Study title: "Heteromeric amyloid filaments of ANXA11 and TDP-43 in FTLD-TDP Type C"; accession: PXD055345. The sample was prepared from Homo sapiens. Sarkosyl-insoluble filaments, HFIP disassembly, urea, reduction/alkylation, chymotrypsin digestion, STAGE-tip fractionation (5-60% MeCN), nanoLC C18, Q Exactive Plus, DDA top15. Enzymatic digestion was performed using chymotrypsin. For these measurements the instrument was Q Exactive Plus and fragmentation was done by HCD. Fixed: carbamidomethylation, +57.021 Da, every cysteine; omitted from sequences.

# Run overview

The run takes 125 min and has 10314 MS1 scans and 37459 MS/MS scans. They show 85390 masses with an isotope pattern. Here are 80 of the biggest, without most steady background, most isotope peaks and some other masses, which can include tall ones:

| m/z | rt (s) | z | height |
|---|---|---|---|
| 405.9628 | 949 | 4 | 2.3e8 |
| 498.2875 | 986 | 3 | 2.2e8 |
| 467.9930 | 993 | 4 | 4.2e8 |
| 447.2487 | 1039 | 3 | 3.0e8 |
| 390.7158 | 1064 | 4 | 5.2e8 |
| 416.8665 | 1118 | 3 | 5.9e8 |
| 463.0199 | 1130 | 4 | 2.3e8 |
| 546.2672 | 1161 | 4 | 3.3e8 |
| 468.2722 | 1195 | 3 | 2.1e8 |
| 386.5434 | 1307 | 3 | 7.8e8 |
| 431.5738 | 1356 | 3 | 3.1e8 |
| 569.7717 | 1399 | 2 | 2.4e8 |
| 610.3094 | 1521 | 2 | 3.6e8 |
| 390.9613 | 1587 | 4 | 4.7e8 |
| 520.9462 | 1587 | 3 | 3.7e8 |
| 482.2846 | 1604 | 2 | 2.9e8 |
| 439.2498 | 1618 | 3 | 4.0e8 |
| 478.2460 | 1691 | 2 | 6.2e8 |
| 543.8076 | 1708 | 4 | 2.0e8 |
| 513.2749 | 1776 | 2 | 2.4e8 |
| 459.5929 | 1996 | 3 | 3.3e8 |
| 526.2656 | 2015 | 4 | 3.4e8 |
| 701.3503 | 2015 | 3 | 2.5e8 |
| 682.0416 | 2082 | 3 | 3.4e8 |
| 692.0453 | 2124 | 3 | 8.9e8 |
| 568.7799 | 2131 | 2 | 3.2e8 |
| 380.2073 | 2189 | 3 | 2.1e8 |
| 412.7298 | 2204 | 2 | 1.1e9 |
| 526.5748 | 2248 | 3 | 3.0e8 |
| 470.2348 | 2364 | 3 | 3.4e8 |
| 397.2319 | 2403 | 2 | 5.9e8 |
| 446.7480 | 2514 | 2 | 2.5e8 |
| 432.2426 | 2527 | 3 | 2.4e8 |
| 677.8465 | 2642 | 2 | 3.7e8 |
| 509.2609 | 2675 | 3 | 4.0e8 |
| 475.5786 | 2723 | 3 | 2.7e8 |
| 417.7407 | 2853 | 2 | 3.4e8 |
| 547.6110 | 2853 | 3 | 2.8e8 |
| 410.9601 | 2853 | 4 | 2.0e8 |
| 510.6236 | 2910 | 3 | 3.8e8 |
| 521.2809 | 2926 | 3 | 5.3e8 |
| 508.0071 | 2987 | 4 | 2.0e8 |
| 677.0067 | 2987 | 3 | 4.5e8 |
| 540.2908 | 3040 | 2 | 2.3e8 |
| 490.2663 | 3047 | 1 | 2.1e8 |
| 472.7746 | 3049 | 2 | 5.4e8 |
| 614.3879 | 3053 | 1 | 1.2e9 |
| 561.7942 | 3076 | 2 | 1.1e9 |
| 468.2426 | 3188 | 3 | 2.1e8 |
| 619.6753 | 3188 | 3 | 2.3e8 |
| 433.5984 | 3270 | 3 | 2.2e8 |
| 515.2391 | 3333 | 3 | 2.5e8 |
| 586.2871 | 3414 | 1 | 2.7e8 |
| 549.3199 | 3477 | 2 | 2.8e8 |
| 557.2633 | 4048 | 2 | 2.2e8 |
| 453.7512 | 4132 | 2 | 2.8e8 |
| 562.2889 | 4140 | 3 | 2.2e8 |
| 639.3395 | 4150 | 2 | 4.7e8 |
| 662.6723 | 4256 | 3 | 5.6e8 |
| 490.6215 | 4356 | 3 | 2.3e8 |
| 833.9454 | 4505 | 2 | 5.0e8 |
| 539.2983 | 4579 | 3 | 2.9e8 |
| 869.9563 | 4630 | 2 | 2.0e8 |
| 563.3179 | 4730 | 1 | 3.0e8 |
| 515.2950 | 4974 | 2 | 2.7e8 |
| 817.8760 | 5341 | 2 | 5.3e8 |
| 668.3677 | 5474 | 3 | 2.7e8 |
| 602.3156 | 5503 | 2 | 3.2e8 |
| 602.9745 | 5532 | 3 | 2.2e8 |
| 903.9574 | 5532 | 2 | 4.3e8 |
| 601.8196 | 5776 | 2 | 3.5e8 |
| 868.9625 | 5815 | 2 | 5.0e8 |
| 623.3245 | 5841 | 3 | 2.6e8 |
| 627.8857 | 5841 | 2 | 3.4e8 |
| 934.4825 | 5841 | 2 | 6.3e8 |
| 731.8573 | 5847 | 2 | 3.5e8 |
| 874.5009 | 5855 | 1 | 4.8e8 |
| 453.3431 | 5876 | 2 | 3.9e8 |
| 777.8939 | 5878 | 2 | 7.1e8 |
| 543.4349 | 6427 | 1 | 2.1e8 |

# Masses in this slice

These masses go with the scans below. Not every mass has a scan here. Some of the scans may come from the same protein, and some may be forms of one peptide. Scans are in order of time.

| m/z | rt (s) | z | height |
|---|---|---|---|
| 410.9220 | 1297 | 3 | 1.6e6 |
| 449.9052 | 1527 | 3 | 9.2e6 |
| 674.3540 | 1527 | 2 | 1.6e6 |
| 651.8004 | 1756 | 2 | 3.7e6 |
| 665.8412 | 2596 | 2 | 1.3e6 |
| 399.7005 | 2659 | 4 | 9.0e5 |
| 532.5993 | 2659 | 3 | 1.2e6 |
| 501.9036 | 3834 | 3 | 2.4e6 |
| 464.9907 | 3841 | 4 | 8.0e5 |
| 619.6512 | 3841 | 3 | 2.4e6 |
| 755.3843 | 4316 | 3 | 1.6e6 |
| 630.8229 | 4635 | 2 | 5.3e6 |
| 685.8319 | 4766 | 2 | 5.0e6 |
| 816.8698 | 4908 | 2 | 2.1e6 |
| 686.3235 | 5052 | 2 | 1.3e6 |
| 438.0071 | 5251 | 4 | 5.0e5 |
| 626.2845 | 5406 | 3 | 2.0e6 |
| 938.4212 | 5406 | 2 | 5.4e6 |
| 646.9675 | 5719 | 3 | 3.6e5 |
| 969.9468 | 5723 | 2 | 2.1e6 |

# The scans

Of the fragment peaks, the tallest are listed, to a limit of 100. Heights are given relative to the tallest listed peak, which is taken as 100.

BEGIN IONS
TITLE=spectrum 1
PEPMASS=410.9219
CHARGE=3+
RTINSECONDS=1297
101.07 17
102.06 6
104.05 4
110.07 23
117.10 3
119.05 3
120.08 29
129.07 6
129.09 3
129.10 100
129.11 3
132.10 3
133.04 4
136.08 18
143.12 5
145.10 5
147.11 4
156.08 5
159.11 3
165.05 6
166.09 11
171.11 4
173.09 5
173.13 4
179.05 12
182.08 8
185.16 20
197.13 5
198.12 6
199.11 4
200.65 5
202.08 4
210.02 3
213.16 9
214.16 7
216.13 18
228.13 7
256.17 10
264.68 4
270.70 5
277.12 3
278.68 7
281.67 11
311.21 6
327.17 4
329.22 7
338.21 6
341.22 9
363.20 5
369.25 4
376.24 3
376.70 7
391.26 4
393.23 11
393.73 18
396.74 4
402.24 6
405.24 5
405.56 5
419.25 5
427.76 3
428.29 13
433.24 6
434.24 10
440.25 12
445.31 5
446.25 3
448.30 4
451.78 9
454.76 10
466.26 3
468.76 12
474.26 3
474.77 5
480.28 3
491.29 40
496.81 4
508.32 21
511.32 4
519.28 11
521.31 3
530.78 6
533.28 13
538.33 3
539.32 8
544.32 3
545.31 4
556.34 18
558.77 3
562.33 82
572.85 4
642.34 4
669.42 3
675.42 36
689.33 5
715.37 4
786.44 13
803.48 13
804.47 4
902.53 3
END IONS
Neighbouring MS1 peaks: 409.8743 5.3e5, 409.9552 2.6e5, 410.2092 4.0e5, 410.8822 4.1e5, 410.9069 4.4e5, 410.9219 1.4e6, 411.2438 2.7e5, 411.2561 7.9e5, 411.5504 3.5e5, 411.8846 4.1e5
Annotated peaks:
147.11,y1 +K
491.29,y4 +SRT
562.33,y5 +A
281.67,y5++
675.42,y6 +I
338.21,y6++
803.48,y7 +Q
402.24,y7++
902.53,y8 +V
451.78,y8++
508.32,y9++ +L
216.13,b2 +SK
329.22,b3 +L
428.29,b4 +V
556.34,b5 +Q
278.68,b5++
669.42,b6 +I
129.10,y1-H2O
474.26,y4-NH3
544.32,y5-H2O
545.31,y5-NH3
786.44,y7-NH3
393.23,y7-H2O++
393.73,y7-NH3++
198.12,b2-H2O
199.11,b2-NH3
311.21,b3-H2O
538.33,b5-H2O
539.32,b5-NH3
341.22,int. LVQ
101.07,Imm-Q
129.11,Imm-R
Peptide: SKLVQIASRTK
ID confidence: 0.99
Could also be: -
Protein: Heterogeneous nuclear ribonucleoprotein U-like protein 2 (HNRNPUL2, Q1KMD3)

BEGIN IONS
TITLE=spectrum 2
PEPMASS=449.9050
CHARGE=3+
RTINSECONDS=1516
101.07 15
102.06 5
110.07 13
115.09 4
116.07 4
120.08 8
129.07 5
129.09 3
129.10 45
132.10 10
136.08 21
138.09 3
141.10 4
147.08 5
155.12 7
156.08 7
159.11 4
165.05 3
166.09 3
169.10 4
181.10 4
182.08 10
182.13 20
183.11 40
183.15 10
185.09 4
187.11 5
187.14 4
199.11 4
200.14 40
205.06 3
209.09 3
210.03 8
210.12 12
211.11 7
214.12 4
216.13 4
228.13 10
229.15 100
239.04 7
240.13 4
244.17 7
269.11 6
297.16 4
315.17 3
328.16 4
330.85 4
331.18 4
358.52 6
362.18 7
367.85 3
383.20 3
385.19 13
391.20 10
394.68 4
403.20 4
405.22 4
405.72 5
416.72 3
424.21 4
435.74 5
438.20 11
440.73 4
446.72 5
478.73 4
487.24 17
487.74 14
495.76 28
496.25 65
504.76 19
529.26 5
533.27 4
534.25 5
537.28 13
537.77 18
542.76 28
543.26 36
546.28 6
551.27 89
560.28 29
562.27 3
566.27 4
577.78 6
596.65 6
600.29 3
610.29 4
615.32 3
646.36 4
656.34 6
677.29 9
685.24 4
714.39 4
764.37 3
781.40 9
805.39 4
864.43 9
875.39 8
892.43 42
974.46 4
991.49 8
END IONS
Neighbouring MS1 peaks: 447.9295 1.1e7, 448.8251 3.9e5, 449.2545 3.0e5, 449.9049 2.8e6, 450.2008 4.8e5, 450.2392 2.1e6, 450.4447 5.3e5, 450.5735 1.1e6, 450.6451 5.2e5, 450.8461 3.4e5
Annotated peaks:
132.10,y1 +L
229.15,y2 +P
228.13,b2 +QV
315.17,b3 +S
714.39,b6 +KDR
991.49,b9 +YGG
496.25,b9++
560.28,b10++ +Q
210.12,b2-H2O
211.11,b2-NH3
297.16,b3-H2O
974.46,b9-NH3
487.24,b9-H2O++
487.74,b9-NH3++
551.27,b10-H2O++
600.29,b11-NH3++
101.07,a1
200.14,a2
159.11,int. VS-CO
169.10,int. VS-H2O
187.11,int. VS
216.13,int. SK
136.08,Imm-Y
Peptide: QVSKDRYGGQPL
ID confidence: 0.99
Could also be: -
Protein: Heterogeneous nuclear ribonucleoprotein U-like protein 2 (HNRNPUL2, Q1KMD3)

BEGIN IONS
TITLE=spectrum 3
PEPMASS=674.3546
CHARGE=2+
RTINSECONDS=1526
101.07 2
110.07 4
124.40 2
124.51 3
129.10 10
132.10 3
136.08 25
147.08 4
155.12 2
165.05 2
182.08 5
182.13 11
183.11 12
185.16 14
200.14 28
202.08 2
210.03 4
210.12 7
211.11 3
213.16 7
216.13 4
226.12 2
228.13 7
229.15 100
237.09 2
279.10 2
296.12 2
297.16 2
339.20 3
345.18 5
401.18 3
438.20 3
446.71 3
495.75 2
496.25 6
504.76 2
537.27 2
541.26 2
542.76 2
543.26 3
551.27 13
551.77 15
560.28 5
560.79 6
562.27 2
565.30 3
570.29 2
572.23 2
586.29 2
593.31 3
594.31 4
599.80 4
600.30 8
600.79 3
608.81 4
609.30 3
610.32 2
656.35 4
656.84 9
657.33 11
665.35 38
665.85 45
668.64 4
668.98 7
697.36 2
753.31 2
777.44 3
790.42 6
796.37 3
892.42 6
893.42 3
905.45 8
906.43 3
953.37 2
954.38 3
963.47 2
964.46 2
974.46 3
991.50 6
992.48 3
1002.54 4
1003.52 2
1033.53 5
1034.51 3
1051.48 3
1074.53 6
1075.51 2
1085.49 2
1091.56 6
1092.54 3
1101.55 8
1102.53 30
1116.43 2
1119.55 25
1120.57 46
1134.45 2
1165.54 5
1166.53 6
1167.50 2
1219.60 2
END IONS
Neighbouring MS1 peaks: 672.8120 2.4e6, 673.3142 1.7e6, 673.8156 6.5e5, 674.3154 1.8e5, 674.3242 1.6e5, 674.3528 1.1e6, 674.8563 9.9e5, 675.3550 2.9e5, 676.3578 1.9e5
The same neutral mass as scan 2, at another charge and at about the same time. Shared peaks include scan 2's b2, b9, b9++, b10++, y1 and y2.
Annotated peaks:
132.10,y1 +L
229.15,y2 +P
790.42,y7
905.45,y8 +D
1033.53,y9 +K
1120.57,y10 +S
560.79,y10++
610.32,y11++ +V
228.13,b2 +QV
991.50,b9
496.25,b9++
1119.55,b10 +Q
560.28,b10++
608.81,b11++ +P
339.20,y3-H2O
210.12,b2-H2O
211.11,b2-NH3
297.16,b3-H2O
541.26,b5-NH3
697.36,b6-NH3
974.46,b9-NH3
1101.55,b10-H2O
1102.53,b10-NH3
551.27,b10-H2O++
551.77,b10-NH3++
599.80,b11-H2O++
600.30,b11-NH3++
101.07,a1
200.14,a2
1091.56,a10
665.35,parent-H2O++
665.85,parent-NH3++
216.13,int. SK
226.12,int. QP
136.08,Imm-Y
Peptide: QVSKDRYGGQPL
ID confidence: 0.99
Could also be: -
Protein: Heterogeneous nuclear ribonucleoprotein U-like protein 2 (HNRNPUL2, Q1KMD3)

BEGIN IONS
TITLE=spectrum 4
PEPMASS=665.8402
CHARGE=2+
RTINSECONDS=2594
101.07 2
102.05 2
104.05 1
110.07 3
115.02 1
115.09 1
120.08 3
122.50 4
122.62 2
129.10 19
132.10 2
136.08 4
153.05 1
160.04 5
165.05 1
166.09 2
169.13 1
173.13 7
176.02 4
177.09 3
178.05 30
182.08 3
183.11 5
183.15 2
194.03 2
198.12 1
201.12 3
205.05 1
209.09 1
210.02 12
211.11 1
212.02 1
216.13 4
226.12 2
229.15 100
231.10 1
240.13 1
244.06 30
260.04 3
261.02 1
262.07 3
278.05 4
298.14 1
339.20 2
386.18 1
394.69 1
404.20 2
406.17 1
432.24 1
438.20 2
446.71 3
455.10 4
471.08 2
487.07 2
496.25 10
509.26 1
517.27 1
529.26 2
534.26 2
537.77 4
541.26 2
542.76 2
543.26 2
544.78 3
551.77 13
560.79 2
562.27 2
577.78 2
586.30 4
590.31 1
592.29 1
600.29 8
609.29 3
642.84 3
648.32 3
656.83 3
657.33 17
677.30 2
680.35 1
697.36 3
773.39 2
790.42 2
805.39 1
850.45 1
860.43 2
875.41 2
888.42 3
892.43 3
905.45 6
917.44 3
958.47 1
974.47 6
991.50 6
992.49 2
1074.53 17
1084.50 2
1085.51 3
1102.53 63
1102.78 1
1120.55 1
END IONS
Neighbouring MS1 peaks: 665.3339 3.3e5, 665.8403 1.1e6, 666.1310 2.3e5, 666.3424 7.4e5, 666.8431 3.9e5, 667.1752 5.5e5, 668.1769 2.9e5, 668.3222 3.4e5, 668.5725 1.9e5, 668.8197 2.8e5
Compared with scan 2, the neutral mass is about 17.03 Da lighter. Shared peaks include scan 2's y1 and y2. Moved by the same mass, divided by the ion's charge: that scan's b2 to 211.11, b3 to 298.14, b6 to 697.36, b9 to 974.47, b10++ to 551.77.
Annotated peaks:
132.10,y1 +L
229.15,y2 +P
790.42,y7
905.45,y8 +D
517.27,y9++ +K
560.79,y10++ +S
211.11,b2 +[-17.0265]-QV
298.14,b3 +S
541.26,b5 +KD
697.36,b6 +R
860.43,b7 +Y
917.44,b8 +G
974.47,b9 +G
1102.53,b10 +Q
551.77,b10++
600.29,b11++ +P
339.20,y3-H2O
773.39,y7-NH3
888.42,y8-NH3
1085.51,b10-NH3
542.76,b10-H2O++
543.26,b10-NH3++
183.11,a2
1074.53,a10
656.83,parent-H2O++
657.33,parent-NH3++
198.12,int. QP-CO
216.13,int. SK
226.12,int. QP
406.17,int. YGGQ
101.07,Imm-Q
136.08,Imm-Y
Peptide: [-17.0265]-QVSKDRYGGQPL
ID confidence: 0.99
Could also be: -
Protein: Heterogeneous nuclear ribonucleoprotein U-like protein 2 (HNRNPUL2, Q1KMD3)

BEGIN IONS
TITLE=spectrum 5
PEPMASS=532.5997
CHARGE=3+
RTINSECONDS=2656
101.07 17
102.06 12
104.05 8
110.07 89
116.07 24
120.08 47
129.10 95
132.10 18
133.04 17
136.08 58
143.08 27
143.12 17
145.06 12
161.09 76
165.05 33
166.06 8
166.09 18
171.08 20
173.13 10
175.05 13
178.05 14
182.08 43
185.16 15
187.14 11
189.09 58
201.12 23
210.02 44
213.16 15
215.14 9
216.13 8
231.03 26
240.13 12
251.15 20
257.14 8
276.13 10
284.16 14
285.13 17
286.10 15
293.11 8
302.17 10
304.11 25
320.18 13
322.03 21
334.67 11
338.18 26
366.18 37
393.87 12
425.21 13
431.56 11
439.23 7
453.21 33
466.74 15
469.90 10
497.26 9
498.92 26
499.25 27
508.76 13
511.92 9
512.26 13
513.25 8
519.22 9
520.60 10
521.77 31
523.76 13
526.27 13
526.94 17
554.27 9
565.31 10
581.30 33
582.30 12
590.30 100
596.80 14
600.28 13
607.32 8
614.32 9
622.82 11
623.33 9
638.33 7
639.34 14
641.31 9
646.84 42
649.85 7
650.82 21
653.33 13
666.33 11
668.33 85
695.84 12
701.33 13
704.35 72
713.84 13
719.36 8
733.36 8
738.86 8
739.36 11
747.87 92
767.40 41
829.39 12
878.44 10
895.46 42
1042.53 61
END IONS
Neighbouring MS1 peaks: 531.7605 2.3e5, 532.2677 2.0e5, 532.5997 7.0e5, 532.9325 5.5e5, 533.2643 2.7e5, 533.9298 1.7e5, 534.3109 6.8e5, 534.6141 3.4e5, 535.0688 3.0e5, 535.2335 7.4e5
Annotated peaks:
182.08,y1 +Y
338.18,y2 +R
453.21,y3 +D
581.30,y4 +K
668.33,y5 +S
334.67,y5++
767.40,y6 +V
895.46,y7 +Q
1042.53,y8 +F
521.77,y8++
590.30,y9++ +H
646.84,y10++ +L
431.56,y10+++
704.35,y11++ +D
469.90,y11+++
747.87,y12++ +S
498.92,y12+++
189.09,b2 +TS
304.11,b3 +D
701.33,b6 +LHF
829.39,b7 +Q
878.44,y7-NH3
439.23,y7-H2O++
638.33,y10-NH3++
695.84,y11-NH3++
738.86,y12-H2O++
739.36,y12-NH3++
171.08,b2-H2O
286.10,b3-H2O
161.09,a2
216.13,int. SK
251.15,int. LH
257.14,int. HF-CO
276.13,int. FQ
285.13,int. HF
366.18,int. DLH
512.26,int. HFQV
513.25,int. DLHF
101.07,Imm-Q
110.07,Imm-H
120.08,Imm-F
136.08,Imm-Y
499.25,y12+++ M+1
Peptide: TSDLHFQVSKDRY
ID confidence: 0.99
Could also be: -
Protein: Heterogeneous nuclear ribonucleoprotein U-like protein 2 (HNRNPUL2, Q1KMD3)

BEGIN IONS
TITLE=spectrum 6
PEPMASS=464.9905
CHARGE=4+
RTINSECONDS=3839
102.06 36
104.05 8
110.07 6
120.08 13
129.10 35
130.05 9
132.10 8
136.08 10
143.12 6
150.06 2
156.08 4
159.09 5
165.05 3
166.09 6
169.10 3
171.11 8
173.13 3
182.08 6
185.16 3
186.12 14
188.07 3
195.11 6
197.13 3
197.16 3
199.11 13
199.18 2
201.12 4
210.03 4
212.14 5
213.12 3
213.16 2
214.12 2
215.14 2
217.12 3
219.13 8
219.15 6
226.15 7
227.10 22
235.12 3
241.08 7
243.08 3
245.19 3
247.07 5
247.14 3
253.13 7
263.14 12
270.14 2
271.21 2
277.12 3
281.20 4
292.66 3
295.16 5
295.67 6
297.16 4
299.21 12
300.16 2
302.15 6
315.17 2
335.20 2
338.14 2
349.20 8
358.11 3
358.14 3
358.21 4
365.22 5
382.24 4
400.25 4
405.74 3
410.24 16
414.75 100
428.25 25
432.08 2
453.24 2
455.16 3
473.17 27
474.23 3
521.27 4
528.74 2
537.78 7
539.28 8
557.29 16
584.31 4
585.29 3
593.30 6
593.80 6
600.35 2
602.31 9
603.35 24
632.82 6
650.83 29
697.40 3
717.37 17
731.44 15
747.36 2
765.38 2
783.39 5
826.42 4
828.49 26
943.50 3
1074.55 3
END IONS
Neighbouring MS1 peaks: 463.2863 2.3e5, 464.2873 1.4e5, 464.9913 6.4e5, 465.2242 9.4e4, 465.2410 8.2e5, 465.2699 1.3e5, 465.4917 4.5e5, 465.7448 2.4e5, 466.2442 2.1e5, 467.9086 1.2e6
Annotated peaks:
132.10,y1 +L
245.19,y2 +L
603.35,y5 +SRD
731.44,y6 +K
828.49,y7 +P
414.75,y7++
1074.55,y9 +MD
537.78,y9++
602.31,y10++ +E
650.83,y11++ +P
186.12,b2 +KG
299.21,b3 +L
428.25,b4 +E
557.29,b5 +E
783.39,b7 +PE
405.74,y7-H2O++
593.30,y10-H2O++
169.10,b2-NH3
281.20,b3-H2O
410.24,b4-H2O
539.28,b5-H2O
270.14,b5-H2O++
765.38,b7-H2O
271.21,a3
400.25,a4
143.12,int. GL-CO
171.11,int. GL
199.11,int. EP-CO
226.15,int. PK
227.10,int. EP
247.07,int. MD
300.16,int. GLE
358.14,int. PEM
473.17,int. PEMD
584.31,int. PKSRD
697.40,int. PKSRDL
102.06,Imm-E
104.05,Imm-M
593.80,y10-H2O++ M+1
Peptide: KGLEEPEMDPKSRDLL
ID confidence: 0.99
Could also be: -
Protein: Heterogeneous nuclear ribonucleoprotein U-like protein 2 (HNRNPUL2, Q1KMD3)

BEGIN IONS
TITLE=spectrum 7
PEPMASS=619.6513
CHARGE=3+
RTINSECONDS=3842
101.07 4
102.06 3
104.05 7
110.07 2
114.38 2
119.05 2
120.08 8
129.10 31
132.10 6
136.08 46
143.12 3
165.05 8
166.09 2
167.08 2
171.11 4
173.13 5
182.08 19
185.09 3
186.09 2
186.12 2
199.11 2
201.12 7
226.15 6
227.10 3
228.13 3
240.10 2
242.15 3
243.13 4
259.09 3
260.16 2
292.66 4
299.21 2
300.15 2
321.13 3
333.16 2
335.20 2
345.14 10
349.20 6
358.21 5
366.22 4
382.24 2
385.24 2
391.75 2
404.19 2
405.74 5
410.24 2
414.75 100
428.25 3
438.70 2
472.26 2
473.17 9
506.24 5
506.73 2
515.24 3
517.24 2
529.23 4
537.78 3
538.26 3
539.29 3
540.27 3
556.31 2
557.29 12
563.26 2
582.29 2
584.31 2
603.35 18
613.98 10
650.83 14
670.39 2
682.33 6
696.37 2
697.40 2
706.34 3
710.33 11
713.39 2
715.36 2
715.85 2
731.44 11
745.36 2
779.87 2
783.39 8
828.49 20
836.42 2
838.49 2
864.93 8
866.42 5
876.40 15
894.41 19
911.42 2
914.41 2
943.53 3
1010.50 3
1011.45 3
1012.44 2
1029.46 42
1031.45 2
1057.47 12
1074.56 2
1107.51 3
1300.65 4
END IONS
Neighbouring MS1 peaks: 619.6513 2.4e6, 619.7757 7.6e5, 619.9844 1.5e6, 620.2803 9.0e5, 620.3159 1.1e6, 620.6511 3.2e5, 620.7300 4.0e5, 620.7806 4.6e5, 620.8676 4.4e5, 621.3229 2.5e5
Same neutral mass as scan 6, in a different charge state and at about the same time. Shared peaks include that scan's y1, y5, y6, y7, y7++, y9, y9++ and y11++.
Annotated peaks:
132.10,y1 +L
603.35,y5
731.44,y6 +K
366.22,y6++
828.49,y7 +P
414.75,y7++
943.53,y8 +D
472.26,y8++
1074.56,y9 +M
537.78,y9++
1300.65,y11 +PE
650.83,y11++
715.36,y12++ +E
779.87,y13++ +E
836.42,y14++ +L
864.93,y15++ +G
186.12,b2 +KG
299.21,b3 +L
428.25,b4 +E
557.29,b5 +E
783.39,b7 +PE
1029.46,b9 +MD
405.74,y7-H2O++
706.34,y12-H2O++
410.24,b4-H2O
539.29,b5-H2O
540.27,b5-NH3
1011.45,b9-H2O
1012.44,b9-NH3
613.98,parent-NH3+++
143.12,int. GL-CO
171.11,int. GL
199.11,int. EP-CO
226.15,int. PK
227.10,int. EP
243.13,int. LE
259.09,int. EE
300.15,int. GLE
473.17,int. PEMD
584.31,int. PKSRD
697.40,int. PKSRDL
102.06,Imm-E
104.05,Imm-M
Peptide: KGLEEPEMDPKSRDLL
ID confidence: 0.99
Could also be: -
Protein: Heterogeneous nuclear ribonucleoprotein U-like protein 2 (HNRNPUL2, Q1KMD3)

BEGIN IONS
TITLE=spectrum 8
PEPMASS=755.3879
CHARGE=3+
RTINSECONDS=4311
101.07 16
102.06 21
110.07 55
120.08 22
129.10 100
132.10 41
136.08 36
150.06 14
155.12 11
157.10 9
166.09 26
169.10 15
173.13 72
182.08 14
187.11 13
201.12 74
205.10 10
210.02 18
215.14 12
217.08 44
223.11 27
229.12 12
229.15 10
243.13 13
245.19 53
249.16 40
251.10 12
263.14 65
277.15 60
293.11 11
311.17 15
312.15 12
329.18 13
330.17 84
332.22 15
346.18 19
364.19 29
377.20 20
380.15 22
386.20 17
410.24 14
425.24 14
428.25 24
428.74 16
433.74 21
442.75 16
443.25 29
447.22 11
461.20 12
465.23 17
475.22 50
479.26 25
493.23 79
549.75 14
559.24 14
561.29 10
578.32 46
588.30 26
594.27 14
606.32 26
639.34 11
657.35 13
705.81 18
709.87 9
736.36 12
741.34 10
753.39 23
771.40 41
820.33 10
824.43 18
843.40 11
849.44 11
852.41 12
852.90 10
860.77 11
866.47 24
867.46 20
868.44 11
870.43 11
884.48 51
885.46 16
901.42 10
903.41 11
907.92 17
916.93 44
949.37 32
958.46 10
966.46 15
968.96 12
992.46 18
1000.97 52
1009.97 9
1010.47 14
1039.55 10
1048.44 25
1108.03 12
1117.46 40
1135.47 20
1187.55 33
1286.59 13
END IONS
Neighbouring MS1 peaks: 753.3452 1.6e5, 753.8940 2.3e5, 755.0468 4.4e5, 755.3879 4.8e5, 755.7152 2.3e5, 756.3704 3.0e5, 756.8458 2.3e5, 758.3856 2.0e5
Annotated peaks:
132.10,y1 +L
245.19,y2 +L
332.22,y3 +S
329.18,b3 +EAK
428.25,b4 +V
657.35,b6 +TQ
771.40,b7 +N
386.20,b7++
884.48,b8 +L
442.75,b8++
852.41,b15++
916.93,b16++ +E
966.46,b17++ +V
1009.97,b18++ +S
311.17,b3-H2O
312.15,b3-NH3
410.24,b4-H2O
639.34,b6-H2O
753.39,b7-H2O
377.20,b7-H2O++
866.47,b8-H2O
867.46,b8-NH3
433.74,b8-H2O++
843.40,b15-H2O++
907.92,b16-H2O++
1000.97,b18-H2O++
102.06,a1
330.17,int. TEV
101.07,Imm-Q
443.25,b8++ M+1
Peptide: EAKVTQNLPM[+15.9949]KEGCTEVSLL as its M+1 isotope
ID confidence: 0.90
Could also be: -
Protein: Heterogeneous nuclear ribonucleoprotein U-like protein 2 (HNRNPUL2, Q1KMD3)

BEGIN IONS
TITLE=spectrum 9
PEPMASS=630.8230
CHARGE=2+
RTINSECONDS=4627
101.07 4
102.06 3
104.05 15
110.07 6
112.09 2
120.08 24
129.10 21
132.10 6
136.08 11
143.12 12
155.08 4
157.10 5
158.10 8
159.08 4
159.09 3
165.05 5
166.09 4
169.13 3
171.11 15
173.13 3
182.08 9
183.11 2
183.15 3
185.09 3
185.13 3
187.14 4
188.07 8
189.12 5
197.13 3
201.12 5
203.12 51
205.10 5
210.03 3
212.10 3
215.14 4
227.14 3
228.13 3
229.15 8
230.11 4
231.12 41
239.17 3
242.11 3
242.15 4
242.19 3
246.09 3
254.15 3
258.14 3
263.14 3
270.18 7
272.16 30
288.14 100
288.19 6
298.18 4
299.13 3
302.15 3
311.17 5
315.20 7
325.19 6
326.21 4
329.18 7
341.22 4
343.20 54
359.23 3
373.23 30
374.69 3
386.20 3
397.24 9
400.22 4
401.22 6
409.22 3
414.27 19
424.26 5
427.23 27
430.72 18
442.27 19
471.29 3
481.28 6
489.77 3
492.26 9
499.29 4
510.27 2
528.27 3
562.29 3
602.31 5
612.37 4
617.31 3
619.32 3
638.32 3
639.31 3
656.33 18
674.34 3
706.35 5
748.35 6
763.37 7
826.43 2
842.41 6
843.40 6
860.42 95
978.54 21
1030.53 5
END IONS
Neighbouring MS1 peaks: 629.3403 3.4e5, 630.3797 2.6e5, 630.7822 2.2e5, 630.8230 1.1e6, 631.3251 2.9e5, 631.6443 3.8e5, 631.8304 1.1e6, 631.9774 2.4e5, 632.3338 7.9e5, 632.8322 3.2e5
Annotated peaks:
205.10,y1 +W
562.29,y4 +KTQ
619.32,y5 +G
706.35,y6 +S
763.37,y7 +G
860.42,y8 +P
430.72,y8++
1030.53,y10 +GL
231.12,b2 +MV
288.14,b3 +G
401.22,b4 +L
842.41,y8-H2O
843.40,y8-NH3
203.12,a2
373.23,a4
242.11,int. PGS
270.18,int. VGL
299.13,int. PGSG
325.19,int. GLPG
427.23,int. PGSGK
528.27,int. PGSGKT
101.07,Imm-Q
104.05,Imm-M
159.09,Imm-W
Peptide: MVGLPGSGKTQW
ID confidence: 0.99
Could also be: -
Protein: Heterogeneous nuclear ribonucleoprotein U-like protein 2 (HNRNPUL2, Q1KMD3)

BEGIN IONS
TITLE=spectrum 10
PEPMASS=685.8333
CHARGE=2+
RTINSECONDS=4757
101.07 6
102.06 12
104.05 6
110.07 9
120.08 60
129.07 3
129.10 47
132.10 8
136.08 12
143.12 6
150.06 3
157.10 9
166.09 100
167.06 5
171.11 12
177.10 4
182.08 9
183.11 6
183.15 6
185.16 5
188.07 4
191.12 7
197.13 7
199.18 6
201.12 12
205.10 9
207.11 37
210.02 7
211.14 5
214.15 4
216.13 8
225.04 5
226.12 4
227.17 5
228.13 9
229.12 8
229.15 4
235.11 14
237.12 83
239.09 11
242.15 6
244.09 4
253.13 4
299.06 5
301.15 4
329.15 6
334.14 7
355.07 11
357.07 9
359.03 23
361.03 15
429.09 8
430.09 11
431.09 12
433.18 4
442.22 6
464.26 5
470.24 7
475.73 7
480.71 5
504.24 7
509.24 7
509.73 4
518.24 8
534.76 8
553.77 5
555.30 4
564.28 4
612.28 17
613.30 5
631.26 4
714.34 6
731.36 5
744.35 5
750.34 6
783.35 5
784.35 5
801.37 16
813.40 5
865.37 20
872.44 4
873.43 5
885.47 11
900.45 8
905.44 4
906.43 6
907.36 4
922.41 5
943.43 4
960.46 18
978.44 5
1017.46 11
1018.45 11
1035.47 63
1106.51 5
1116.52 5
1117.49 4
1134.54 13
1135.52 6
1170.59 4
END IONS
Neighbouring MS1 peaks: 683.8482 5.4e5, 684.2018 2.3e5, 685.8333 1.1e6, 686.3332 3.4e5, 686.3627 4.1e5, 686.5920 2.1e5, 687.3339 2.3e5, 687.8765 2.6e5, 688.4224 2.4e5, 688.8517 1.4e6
Annotated peaks:
166.09,y1 +F
237.12,y2 +A
235.11,b2 +SF
564.28,b5 +SKN
750.34,b7 +GE
865.37,b8 +D
433.18,b8++
978.44,b9 +L
1035.47,b10 +G
518.24,b10++
1134.54,b11 +V
1017.46,b10-H2O
1018.45,b10-NH3
509.24,b10-H2O++
509.73,b10-NH3++
1116.52,b11-H2O
207.11,a2
129.10,int. GV-CO
143.12,int. LG-CO
157.10,int. GV
171.11,int. LG
201.12,int. DL-CO
216.13,int. SK
228.13,int. GVA
229.12,int. DL
102.06,Imm-E
120.08,Imm-F
Peptide: SFSKNGEDLGVAF
ID confidence: 0.99
Could also be: -
Protein: Heterogeneous nuclear ribonucleoprotein U-like protein 2 (HNRNPUL2, Q1KMD3)

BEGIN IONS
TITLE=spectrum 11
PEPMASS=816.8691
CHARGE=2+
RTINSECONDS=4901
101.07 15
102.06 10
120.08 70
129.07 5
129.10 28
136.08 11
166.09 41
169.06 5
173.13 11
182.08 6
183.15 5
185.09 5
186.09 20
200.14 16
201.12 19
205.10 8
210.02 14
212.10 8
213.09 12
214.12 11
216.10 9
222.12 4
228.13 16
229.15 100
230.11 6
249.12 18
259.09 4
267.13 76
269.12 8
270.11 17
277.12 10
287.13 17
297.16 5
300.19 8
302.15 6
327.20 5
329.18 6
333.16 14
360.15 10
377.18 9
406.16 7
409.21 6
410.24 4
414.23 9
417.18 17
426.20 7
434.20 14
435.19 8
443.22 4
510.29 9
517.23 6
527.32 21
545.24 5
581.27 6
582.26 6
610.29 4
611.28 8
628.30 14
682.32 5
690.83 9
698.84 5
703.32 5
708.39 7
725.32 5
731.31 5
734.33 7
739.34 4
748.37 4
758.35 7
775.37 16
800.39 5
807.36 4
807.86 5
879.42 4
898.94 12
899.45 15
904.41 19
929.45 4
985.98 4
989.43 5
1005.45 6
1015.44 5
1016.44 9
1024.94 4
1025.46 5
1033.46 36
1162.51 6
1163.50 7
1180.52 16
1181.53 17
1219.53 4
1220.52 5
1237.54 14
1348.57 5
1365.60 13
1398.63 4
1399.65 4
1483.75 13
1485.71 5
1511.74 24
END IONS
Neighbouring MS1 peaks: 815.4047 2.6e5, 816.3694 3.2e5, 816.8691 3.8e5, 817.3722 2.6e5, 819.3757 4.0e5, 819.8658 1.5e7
Annotated peaks:
166.09,y1 +F
267.13,y2 +T
200.14,b2 +KA
329.18,b3 +E
443.22,b4 +N
628.30,b6 +GQ
775.37,b7 +F
904.41,b8 +E
1033.46,b9 +E
517.23,b9++
1180.52,b10 +F
1237.54,b11 +G
1365.60,b12 +Q
249.12,y2-H2O
377.18,y3-H2O
434.20,y4-H2O
581.27,y5-H2O
582.26,y5-NH3
426.20,b4-NH3
610.29,b6-H2O
611.28,b6-NH3
758.35,b7-NH3
1015.44,b9-H2O
1162.51,b10-H2O
1163.50,b10-NH3
1219.53,b11-H2O
1220.52,b11-NH3
1348.57,b12-NH3
725.32,b13-NH3++
807.36,parent-H2O++
807.86,parent-NH3++
186.09,int. GQ
205.10,int. FG
212.10,int. QT-H2O
230.11,int. QT
259.09,int. EE
269.12,int. GQT-H2O
277.12,int. FE
287.13,int. GQT
333.16,int. GQF
406.16,int. FEE
101.07,Imm-Q
102.06,Imm-E
120.08,Imm-F
1016.44,b9-H2O M+1
1181.53,b10 M+1
Peptide: KAENGQFEEFGQTF as its M+1 isotope
ID confidence: 0.99
Could also be: -
Protein: Heterogeneous nuclear ribonucleoprotein U-like protein 2 (HNRNPUL2, Q1KMD3)

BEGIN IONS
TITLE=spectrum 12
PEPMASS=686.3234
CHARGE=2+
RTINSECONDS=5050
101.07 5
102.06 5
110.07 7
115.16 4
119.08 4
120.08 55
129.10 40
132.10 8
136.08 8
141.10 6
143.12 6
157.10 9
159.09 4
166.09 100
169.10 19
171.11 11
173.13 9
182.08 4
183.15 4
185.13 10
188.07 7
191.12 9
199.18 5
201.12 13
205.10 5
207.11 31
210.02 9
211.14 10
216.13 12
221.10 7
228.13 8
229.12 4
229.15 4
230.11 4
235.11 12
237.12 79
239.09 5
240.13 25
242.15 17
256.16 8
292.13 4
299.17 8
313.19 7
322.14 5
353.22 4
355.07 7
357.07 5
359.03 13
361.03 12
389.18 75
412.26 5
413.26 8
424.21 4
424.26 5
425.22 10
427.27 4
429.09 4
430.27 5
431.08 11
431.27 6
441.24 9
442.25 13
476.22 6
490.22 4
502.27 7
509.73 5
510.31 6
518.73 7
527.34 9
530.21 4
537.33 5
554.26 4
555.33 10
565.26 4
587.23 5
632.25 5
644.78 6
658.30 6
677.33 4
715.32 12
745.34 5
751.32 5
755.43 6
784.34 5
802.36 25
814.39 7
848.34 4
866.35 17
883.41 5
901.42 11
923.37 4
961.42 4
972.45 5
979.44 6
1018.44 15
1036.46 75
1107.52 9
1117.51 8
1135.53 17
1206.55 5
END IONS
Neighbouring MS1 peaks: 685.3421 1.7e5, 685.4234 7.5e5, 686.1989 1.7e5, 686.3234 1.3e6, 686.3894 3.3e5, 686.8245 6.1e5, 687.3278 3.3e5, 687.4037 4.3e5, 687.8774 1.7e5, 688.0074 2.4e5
Against scan 10, the neutral mass is about 0.98 Da heavier. The peaks in common include that scan's b2, y1 and y2. Moved by the same mass: that scan's b5 to 565.26, b7 to 751.32, b8 to 866.35, b9 to 979.44, b10 to 1036.46.
Annotated peaks:
166.09,y1 +F
237.12,y2 +A
235.11,b2 +SF
322.14,b3 +S
565.26,b5 +KN[+0.9840]
751.32,b7 +GE
866.35,b8 +D
979.44,b9 +L
490.22,b9++
1036.46,b10 +G
518.73,b10++
1135.53,b11 +V
1206.55,b12 +A
848.34,b8-H2O
961.42,b9-H2O
1018.44,b10-H2O
509.73,b10-H2O++
1117.51,b11-H2O
207.11,a2
228.13,int. GVA
102.06,Imm-E
120.08,Imm-F
Peptide: SFSKN[+0.9840]GEDLGVAF
ID confidence: 0.98
Could also be: -
Protein: Heterogeneous nuclear ribonucleoprotein U-like protein 2 (HNRNPUL2, Q1KMD3)

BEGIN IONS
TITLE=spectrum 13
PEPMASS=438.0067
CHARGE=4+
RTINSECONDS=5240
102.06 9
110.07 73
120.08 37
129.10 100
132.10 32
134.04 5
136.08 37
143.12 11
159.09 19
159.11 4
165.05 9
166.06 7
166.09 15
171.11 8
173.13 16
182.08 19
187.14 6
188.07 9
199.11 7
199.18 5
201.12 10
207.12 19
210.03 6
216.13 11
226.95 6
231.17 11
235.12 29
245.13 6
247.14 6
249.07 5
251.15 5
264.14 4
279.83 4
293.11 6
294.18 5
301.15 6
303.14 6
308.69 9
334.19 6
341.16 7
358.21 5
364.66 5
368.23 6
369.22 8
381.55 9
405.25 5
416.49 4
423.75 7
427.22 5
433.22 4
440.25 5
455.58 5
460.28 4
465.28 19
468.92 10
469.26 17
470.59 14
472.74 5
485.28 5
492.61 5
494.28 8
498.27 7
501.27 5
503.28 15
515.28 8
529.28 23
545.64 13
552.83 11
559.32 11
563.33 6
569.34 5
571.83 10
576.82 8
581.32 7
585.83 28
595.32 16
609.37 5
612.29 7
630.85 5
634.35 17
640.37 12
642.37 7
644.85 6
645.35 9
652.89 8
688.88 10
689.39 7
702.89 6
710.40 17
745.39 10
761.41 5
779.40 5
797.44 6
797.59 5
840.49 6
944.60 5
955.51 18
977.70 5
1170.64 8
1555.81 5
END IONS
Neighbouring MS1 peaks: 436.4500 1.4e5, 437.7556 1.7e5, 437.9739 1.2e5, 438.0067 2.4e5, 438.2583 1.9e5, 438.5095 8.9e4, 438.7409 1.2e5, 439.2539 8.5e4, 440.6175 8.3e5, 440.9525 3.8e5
Annotated peaks:
132.10,y1 +L
231.17,y2 +V
368.23,y3 +H
465.28,y4 +P
552.83,y10++
609.37,y11++ +L
652.89,y12++ +S
710.40,y13++ +D
545.64,y15+++ +SK
201.12,b2 +IS
529.28,b10++
1170.64,b11 +L
585.83,b11++
642.37,b12++ +L
427.22,b4-NH3
576.82,b11-H2O++
173.13,a2
334.19,int. PHV
110.07,Imm-H
Peptide: ISKDSLADRALLPHVL as its M+1 isotope
ID confidence: 0.99
Could also be: -
Protein: Heterogeneous nuclear ribonucleoprotein U-like protein 2 (HNRNPUL2, Q1KMD3)

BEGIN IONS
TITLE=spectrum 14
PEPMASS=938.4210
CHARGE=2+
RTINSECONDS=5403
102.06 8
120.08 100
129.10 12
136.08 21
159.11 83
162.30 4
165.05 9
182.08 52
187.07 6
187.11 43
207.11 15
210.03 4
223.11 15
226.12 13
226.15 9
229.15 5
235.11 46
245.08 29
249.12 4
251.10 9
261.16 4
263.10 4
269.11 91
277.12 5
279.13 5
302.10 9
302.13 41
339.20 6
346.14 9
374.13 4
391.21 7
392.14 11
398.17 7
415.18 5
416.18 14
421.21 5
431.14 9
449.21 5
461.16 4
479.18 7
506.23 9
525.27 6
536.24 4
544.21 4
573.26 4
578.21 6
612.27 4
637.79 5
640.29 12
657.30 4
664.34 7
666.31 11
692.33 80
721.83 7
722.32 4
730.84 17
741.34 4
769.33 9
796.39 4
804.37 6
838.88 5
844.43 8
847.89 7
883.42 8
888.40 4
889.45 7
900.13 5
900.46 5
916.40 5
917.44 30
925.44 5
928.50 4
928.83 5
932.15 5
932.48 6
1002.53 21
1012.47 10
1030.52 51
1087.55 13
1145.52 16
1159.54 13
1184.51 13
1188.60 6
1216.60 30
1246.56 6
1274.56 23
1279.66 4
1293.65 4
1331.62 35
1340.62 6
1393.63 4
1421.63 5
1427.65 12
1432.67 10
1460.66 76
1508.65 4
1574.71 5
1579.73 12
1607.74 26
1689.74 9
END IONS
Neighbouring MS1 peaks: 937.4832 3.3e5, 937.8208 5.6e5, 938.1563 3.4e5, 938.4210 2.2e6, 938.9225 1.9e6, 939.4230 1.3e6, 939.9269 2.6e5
Annotated peaks:
182.08,y1 +Y
269.11,y2 +S
416.18,y3 +F
1184.51,y10
1340.62,y11 +R
1427.65,y12 +S
1574.71,y13 +F
1689.74,y14 +D
187.11,b2 +SV
302.13,b3 +D
449.21,b4 +F
536.24,b5 +S
692.33,b6 +R
917.44,b8 +PQ
1030.52,b9 +L
1087.55,b10 +G
1216.60,b11 +E
1331.62,b12 +D
666.31,b12++
1460.66,b13 +E
730.84,b13++
1607.74,b14 +F
804.37,b14++
847.89,b15++ +S
251.10,y2-H2O
398.17,y3-H2O
657.30,b12-H2O++
721.83,b13-H2O++
722.32,b13-NH3++
838.88,b15-H2O++
159.11,a2
421.21,a4
664.34,a6
889.45,a8
1002.53,a9
1188.60,a11
1432.67,a13
1579.73,a14
187.07,int. GE
207.11,int. FS-CO
226.12,int. PQ
235.11,int. FS
245.08,int. ED
249.12,int. EF-CO
263.10,int. DF
277.12,int. EF
302.10,int. GED
339.20,int. PQL
391.21,int. FSR
392.14,int. DEF
415.18,int. LGED
431.14,int. GEDE
479.18,int. DEFS
506.23,int. DFSR
525.27,int. PQLGE
640.29,int. PQLGED
102.06,Imm-E
120.08,Imm-F
136.08,Imm-Y
Peptide: SVDFSRPQLGEDEFSY
ID confidence: 0.99
Could also be: -
Protein: Heterogeneous nuclear ribonucleoprotein U-like protein 2 (HNRNPUL2, Q1KMD3)

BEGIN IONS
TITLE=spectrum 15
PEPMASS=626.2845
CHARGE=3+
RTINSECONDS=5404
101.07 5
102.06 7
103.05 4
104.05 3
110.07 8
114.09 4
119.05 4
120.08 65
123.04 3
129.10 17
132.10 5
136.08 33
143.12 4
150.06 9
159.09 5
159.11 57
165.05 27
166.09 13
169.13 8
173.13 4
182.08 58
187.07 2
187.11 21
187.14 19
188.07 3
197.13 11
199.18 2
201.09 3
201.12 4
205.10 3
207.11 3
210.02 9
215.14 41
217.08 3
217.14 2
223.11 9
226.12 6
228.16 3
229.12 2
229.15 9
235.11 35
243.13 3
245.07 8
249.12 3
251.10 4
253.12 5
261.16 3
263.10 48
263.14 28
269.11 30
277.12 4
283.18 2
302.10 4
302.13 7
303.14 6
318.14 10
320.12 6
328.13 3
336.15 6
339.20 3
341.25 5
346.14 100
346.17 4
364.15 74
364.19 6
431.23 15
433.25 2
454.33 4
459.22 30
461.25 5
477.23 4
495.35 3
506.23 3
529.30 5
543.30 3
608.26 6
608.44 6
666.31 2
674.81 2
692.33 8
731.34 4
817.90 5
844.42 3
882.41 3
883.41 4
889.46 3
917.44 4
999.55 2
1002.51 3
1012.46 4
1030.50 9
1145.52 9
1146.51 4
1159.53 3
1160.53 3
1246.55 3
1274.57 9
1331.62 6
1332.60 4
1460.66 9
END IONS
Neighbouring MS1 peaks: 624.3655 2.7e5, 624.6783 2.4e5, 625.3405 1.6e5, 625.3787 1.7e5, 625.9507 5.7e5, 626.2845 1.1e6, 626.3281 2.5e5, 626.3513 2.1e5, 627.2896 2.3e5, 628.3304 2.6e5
Annotated peaks:
182.08,y1 +Y
269.11,y2 +S
187.11,b2 +SV
302.13,b3 +D
692.33,b6 +FSR
459.22,b8++ +PQ
1331.62,b12
666.31,b12++
1460.66,b13 +E
251.10,y2-H2O
159.11,a2
302.10,int. GED
339.20,int. PQL
346.14,int. EFS-H2O
364.15,int. EFS
506.23,int. DFSR
101.07,Imm-Q
102.06,Imm-E
120.08,Imm-F
136.08,Imm-Y
Peptide: SVDFSRPQLGEDEFSY as its M+1 isotope
ID confidence: 0.99
Could also be: -
Protein: Heterogeneous nuclear ribonucleoprotein U-like protein 2 (HNRNPUL2, Q1KMD3)

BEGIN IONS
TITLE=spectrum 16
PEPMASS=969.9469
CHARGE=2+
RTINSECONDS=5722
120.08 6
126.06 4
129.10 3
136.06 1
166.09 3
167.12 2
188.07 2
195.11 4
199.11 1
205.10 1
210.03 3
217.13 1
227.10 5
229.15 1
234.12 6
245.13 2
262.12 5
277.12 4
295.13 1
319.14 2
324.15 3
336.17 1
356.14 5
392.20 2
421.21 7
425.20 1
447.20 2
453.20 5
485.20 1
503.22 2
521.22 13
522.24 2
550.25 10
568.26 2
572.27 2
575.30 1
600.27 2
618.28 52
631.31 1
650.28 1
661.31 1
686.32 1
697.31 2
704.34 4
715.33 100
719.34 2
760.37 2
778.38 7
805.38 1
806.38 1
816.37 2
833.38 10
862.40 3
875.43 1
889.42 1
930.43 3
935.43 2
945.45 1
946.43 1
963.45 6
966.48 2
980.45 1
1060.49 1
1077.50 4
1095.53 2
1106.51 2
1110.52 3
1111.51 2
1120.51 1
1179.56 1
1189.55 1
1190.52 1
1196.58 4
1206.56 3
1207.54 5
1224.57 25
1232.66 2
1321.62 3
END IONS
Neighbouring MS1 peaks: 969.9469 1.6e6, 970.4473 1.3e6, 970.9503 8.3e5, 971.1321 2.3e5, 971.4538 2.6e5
Annotated peaks:
166.09,y1 +F
295.13,y2 +E
521.22,y4 +PE
618.28,y5 +P
715.33,y6 +P
862.40,y7 +F
1106.51,y9 +PF
262.12,b2 +NF
319.14,b3 +G
447.20,b4 +Q
704.34,b6 +KE
833.38,b7 +E
930.43,b8 +P
1077.50,b9 +F
1224.57,b10 +F
1321.62,b11 +P
661.31,b11++
277.12,y2-H2O
503.22,y4-H2O
600.27,y5-H2O
697.31,y6-H2O
686.32,b6-H2O
1206.56,b10-H2O
1207.54,b10-NH3
234.12,a2
805.38,a7
1196.58,a10
167.12,int. PP-CO
195.11,int. PP
199.11,int. EP-CO
205.10,int. FG
217.13,int. PF-CO
227.10,int. EP
245.13,int. PF
324.15,int. PPE
356.14,int. EEP
392.20,int. PFF
421.21,int. PPPE
453.20,int. PPEE
550.25,int. PPPEE
120.08,Imm-F
Peptide: NFGQKEEPFFPPPEEF
ID confidence: 0.99
Could also be: -
Protein: Heterogeneous nuclear ribonucleoprotein U-like protein 2 (HNRNPUL2, Q1KMD3)

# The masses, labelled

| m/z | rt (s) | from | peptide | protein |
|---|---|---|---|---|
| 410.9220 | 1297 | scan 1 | SKLVQIASRTK | HNRNPUL2 |
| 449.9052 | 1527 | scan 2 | QVSKDRYGGQPL | HNRNPUL2 |
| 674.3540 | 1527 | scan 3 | QVSKDRYGGQPL | HNRNPUL2 |
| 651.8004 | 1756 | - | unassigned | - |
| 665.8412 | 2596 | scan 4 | [-17.0265]-QVSKDRYGGQPL | HNRNPUL2 |
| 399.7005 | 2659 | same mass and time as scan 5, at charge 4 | TSDLHFQVSKDRY | HNRNPUL2 |
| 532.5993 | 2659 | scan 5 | TSDLHFQVSKDRY | HNRNPUL2 |
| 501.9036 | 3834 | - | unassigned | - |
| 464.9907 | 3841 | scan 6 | KGLEEPEMDPKSRDLL | HNRNPUL2 |
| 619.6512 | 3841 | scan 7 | KGLEEPEMDPKSRDLL | HNRNPUL2 |
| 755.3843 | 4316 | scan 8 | EAKVTQNLPM[+15.9949]KEGCTEVSLL as its M+1 isotope | HNRNPUL2 |
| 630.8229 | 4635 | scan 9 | MVGLPGSGKTQW | HNRNPUL2 |
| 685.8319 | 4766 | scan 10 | SFSKNGEDLGVAF | HNRNPUL2 |
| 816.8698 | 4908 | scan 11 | KAENGQFEEFGQTF as its M+1 isotope | HNRNPUL2 |
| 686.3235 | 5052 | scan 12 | SFSKN[+0.9840]GEDLGVAF | HNRNPUL2 |
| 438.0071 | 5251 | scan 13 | ISKDSLADRALLPHVL as its M+1 isotope | HNRNPUL2 |
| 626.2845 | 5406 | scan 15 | SVDFSRPQLGEDEFSY as its M+1 isotope | HNRNPUL2 |
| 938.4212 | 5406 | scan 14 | SVDFSRPQLGEDEFSY | HNRNPUL2 |
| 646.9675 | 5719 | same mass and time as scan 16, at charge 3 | NFGQKEEPFFPPPEEF | HNRNPUL2 |
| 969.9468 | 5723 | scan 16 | NFGQKEEPFFPPPEEF | HNRNPUL2 |

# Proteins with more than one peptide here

- Scans 1, 2, 3, 4, 5, 6, 7, 8, 9, 10, 11, 12, 13, 14, 15 and 16: 11 peptides of Heterogeneous nuclear ribonucleoprotein U-like protein 2 (HNRNPUL2, Q1KMD3). These scans cover residues 252-269, 295-314, 319-334, 342-355, 375-387, 389-404, 413-428, 457-468, 496-511 and 520-530 of its 747 residues.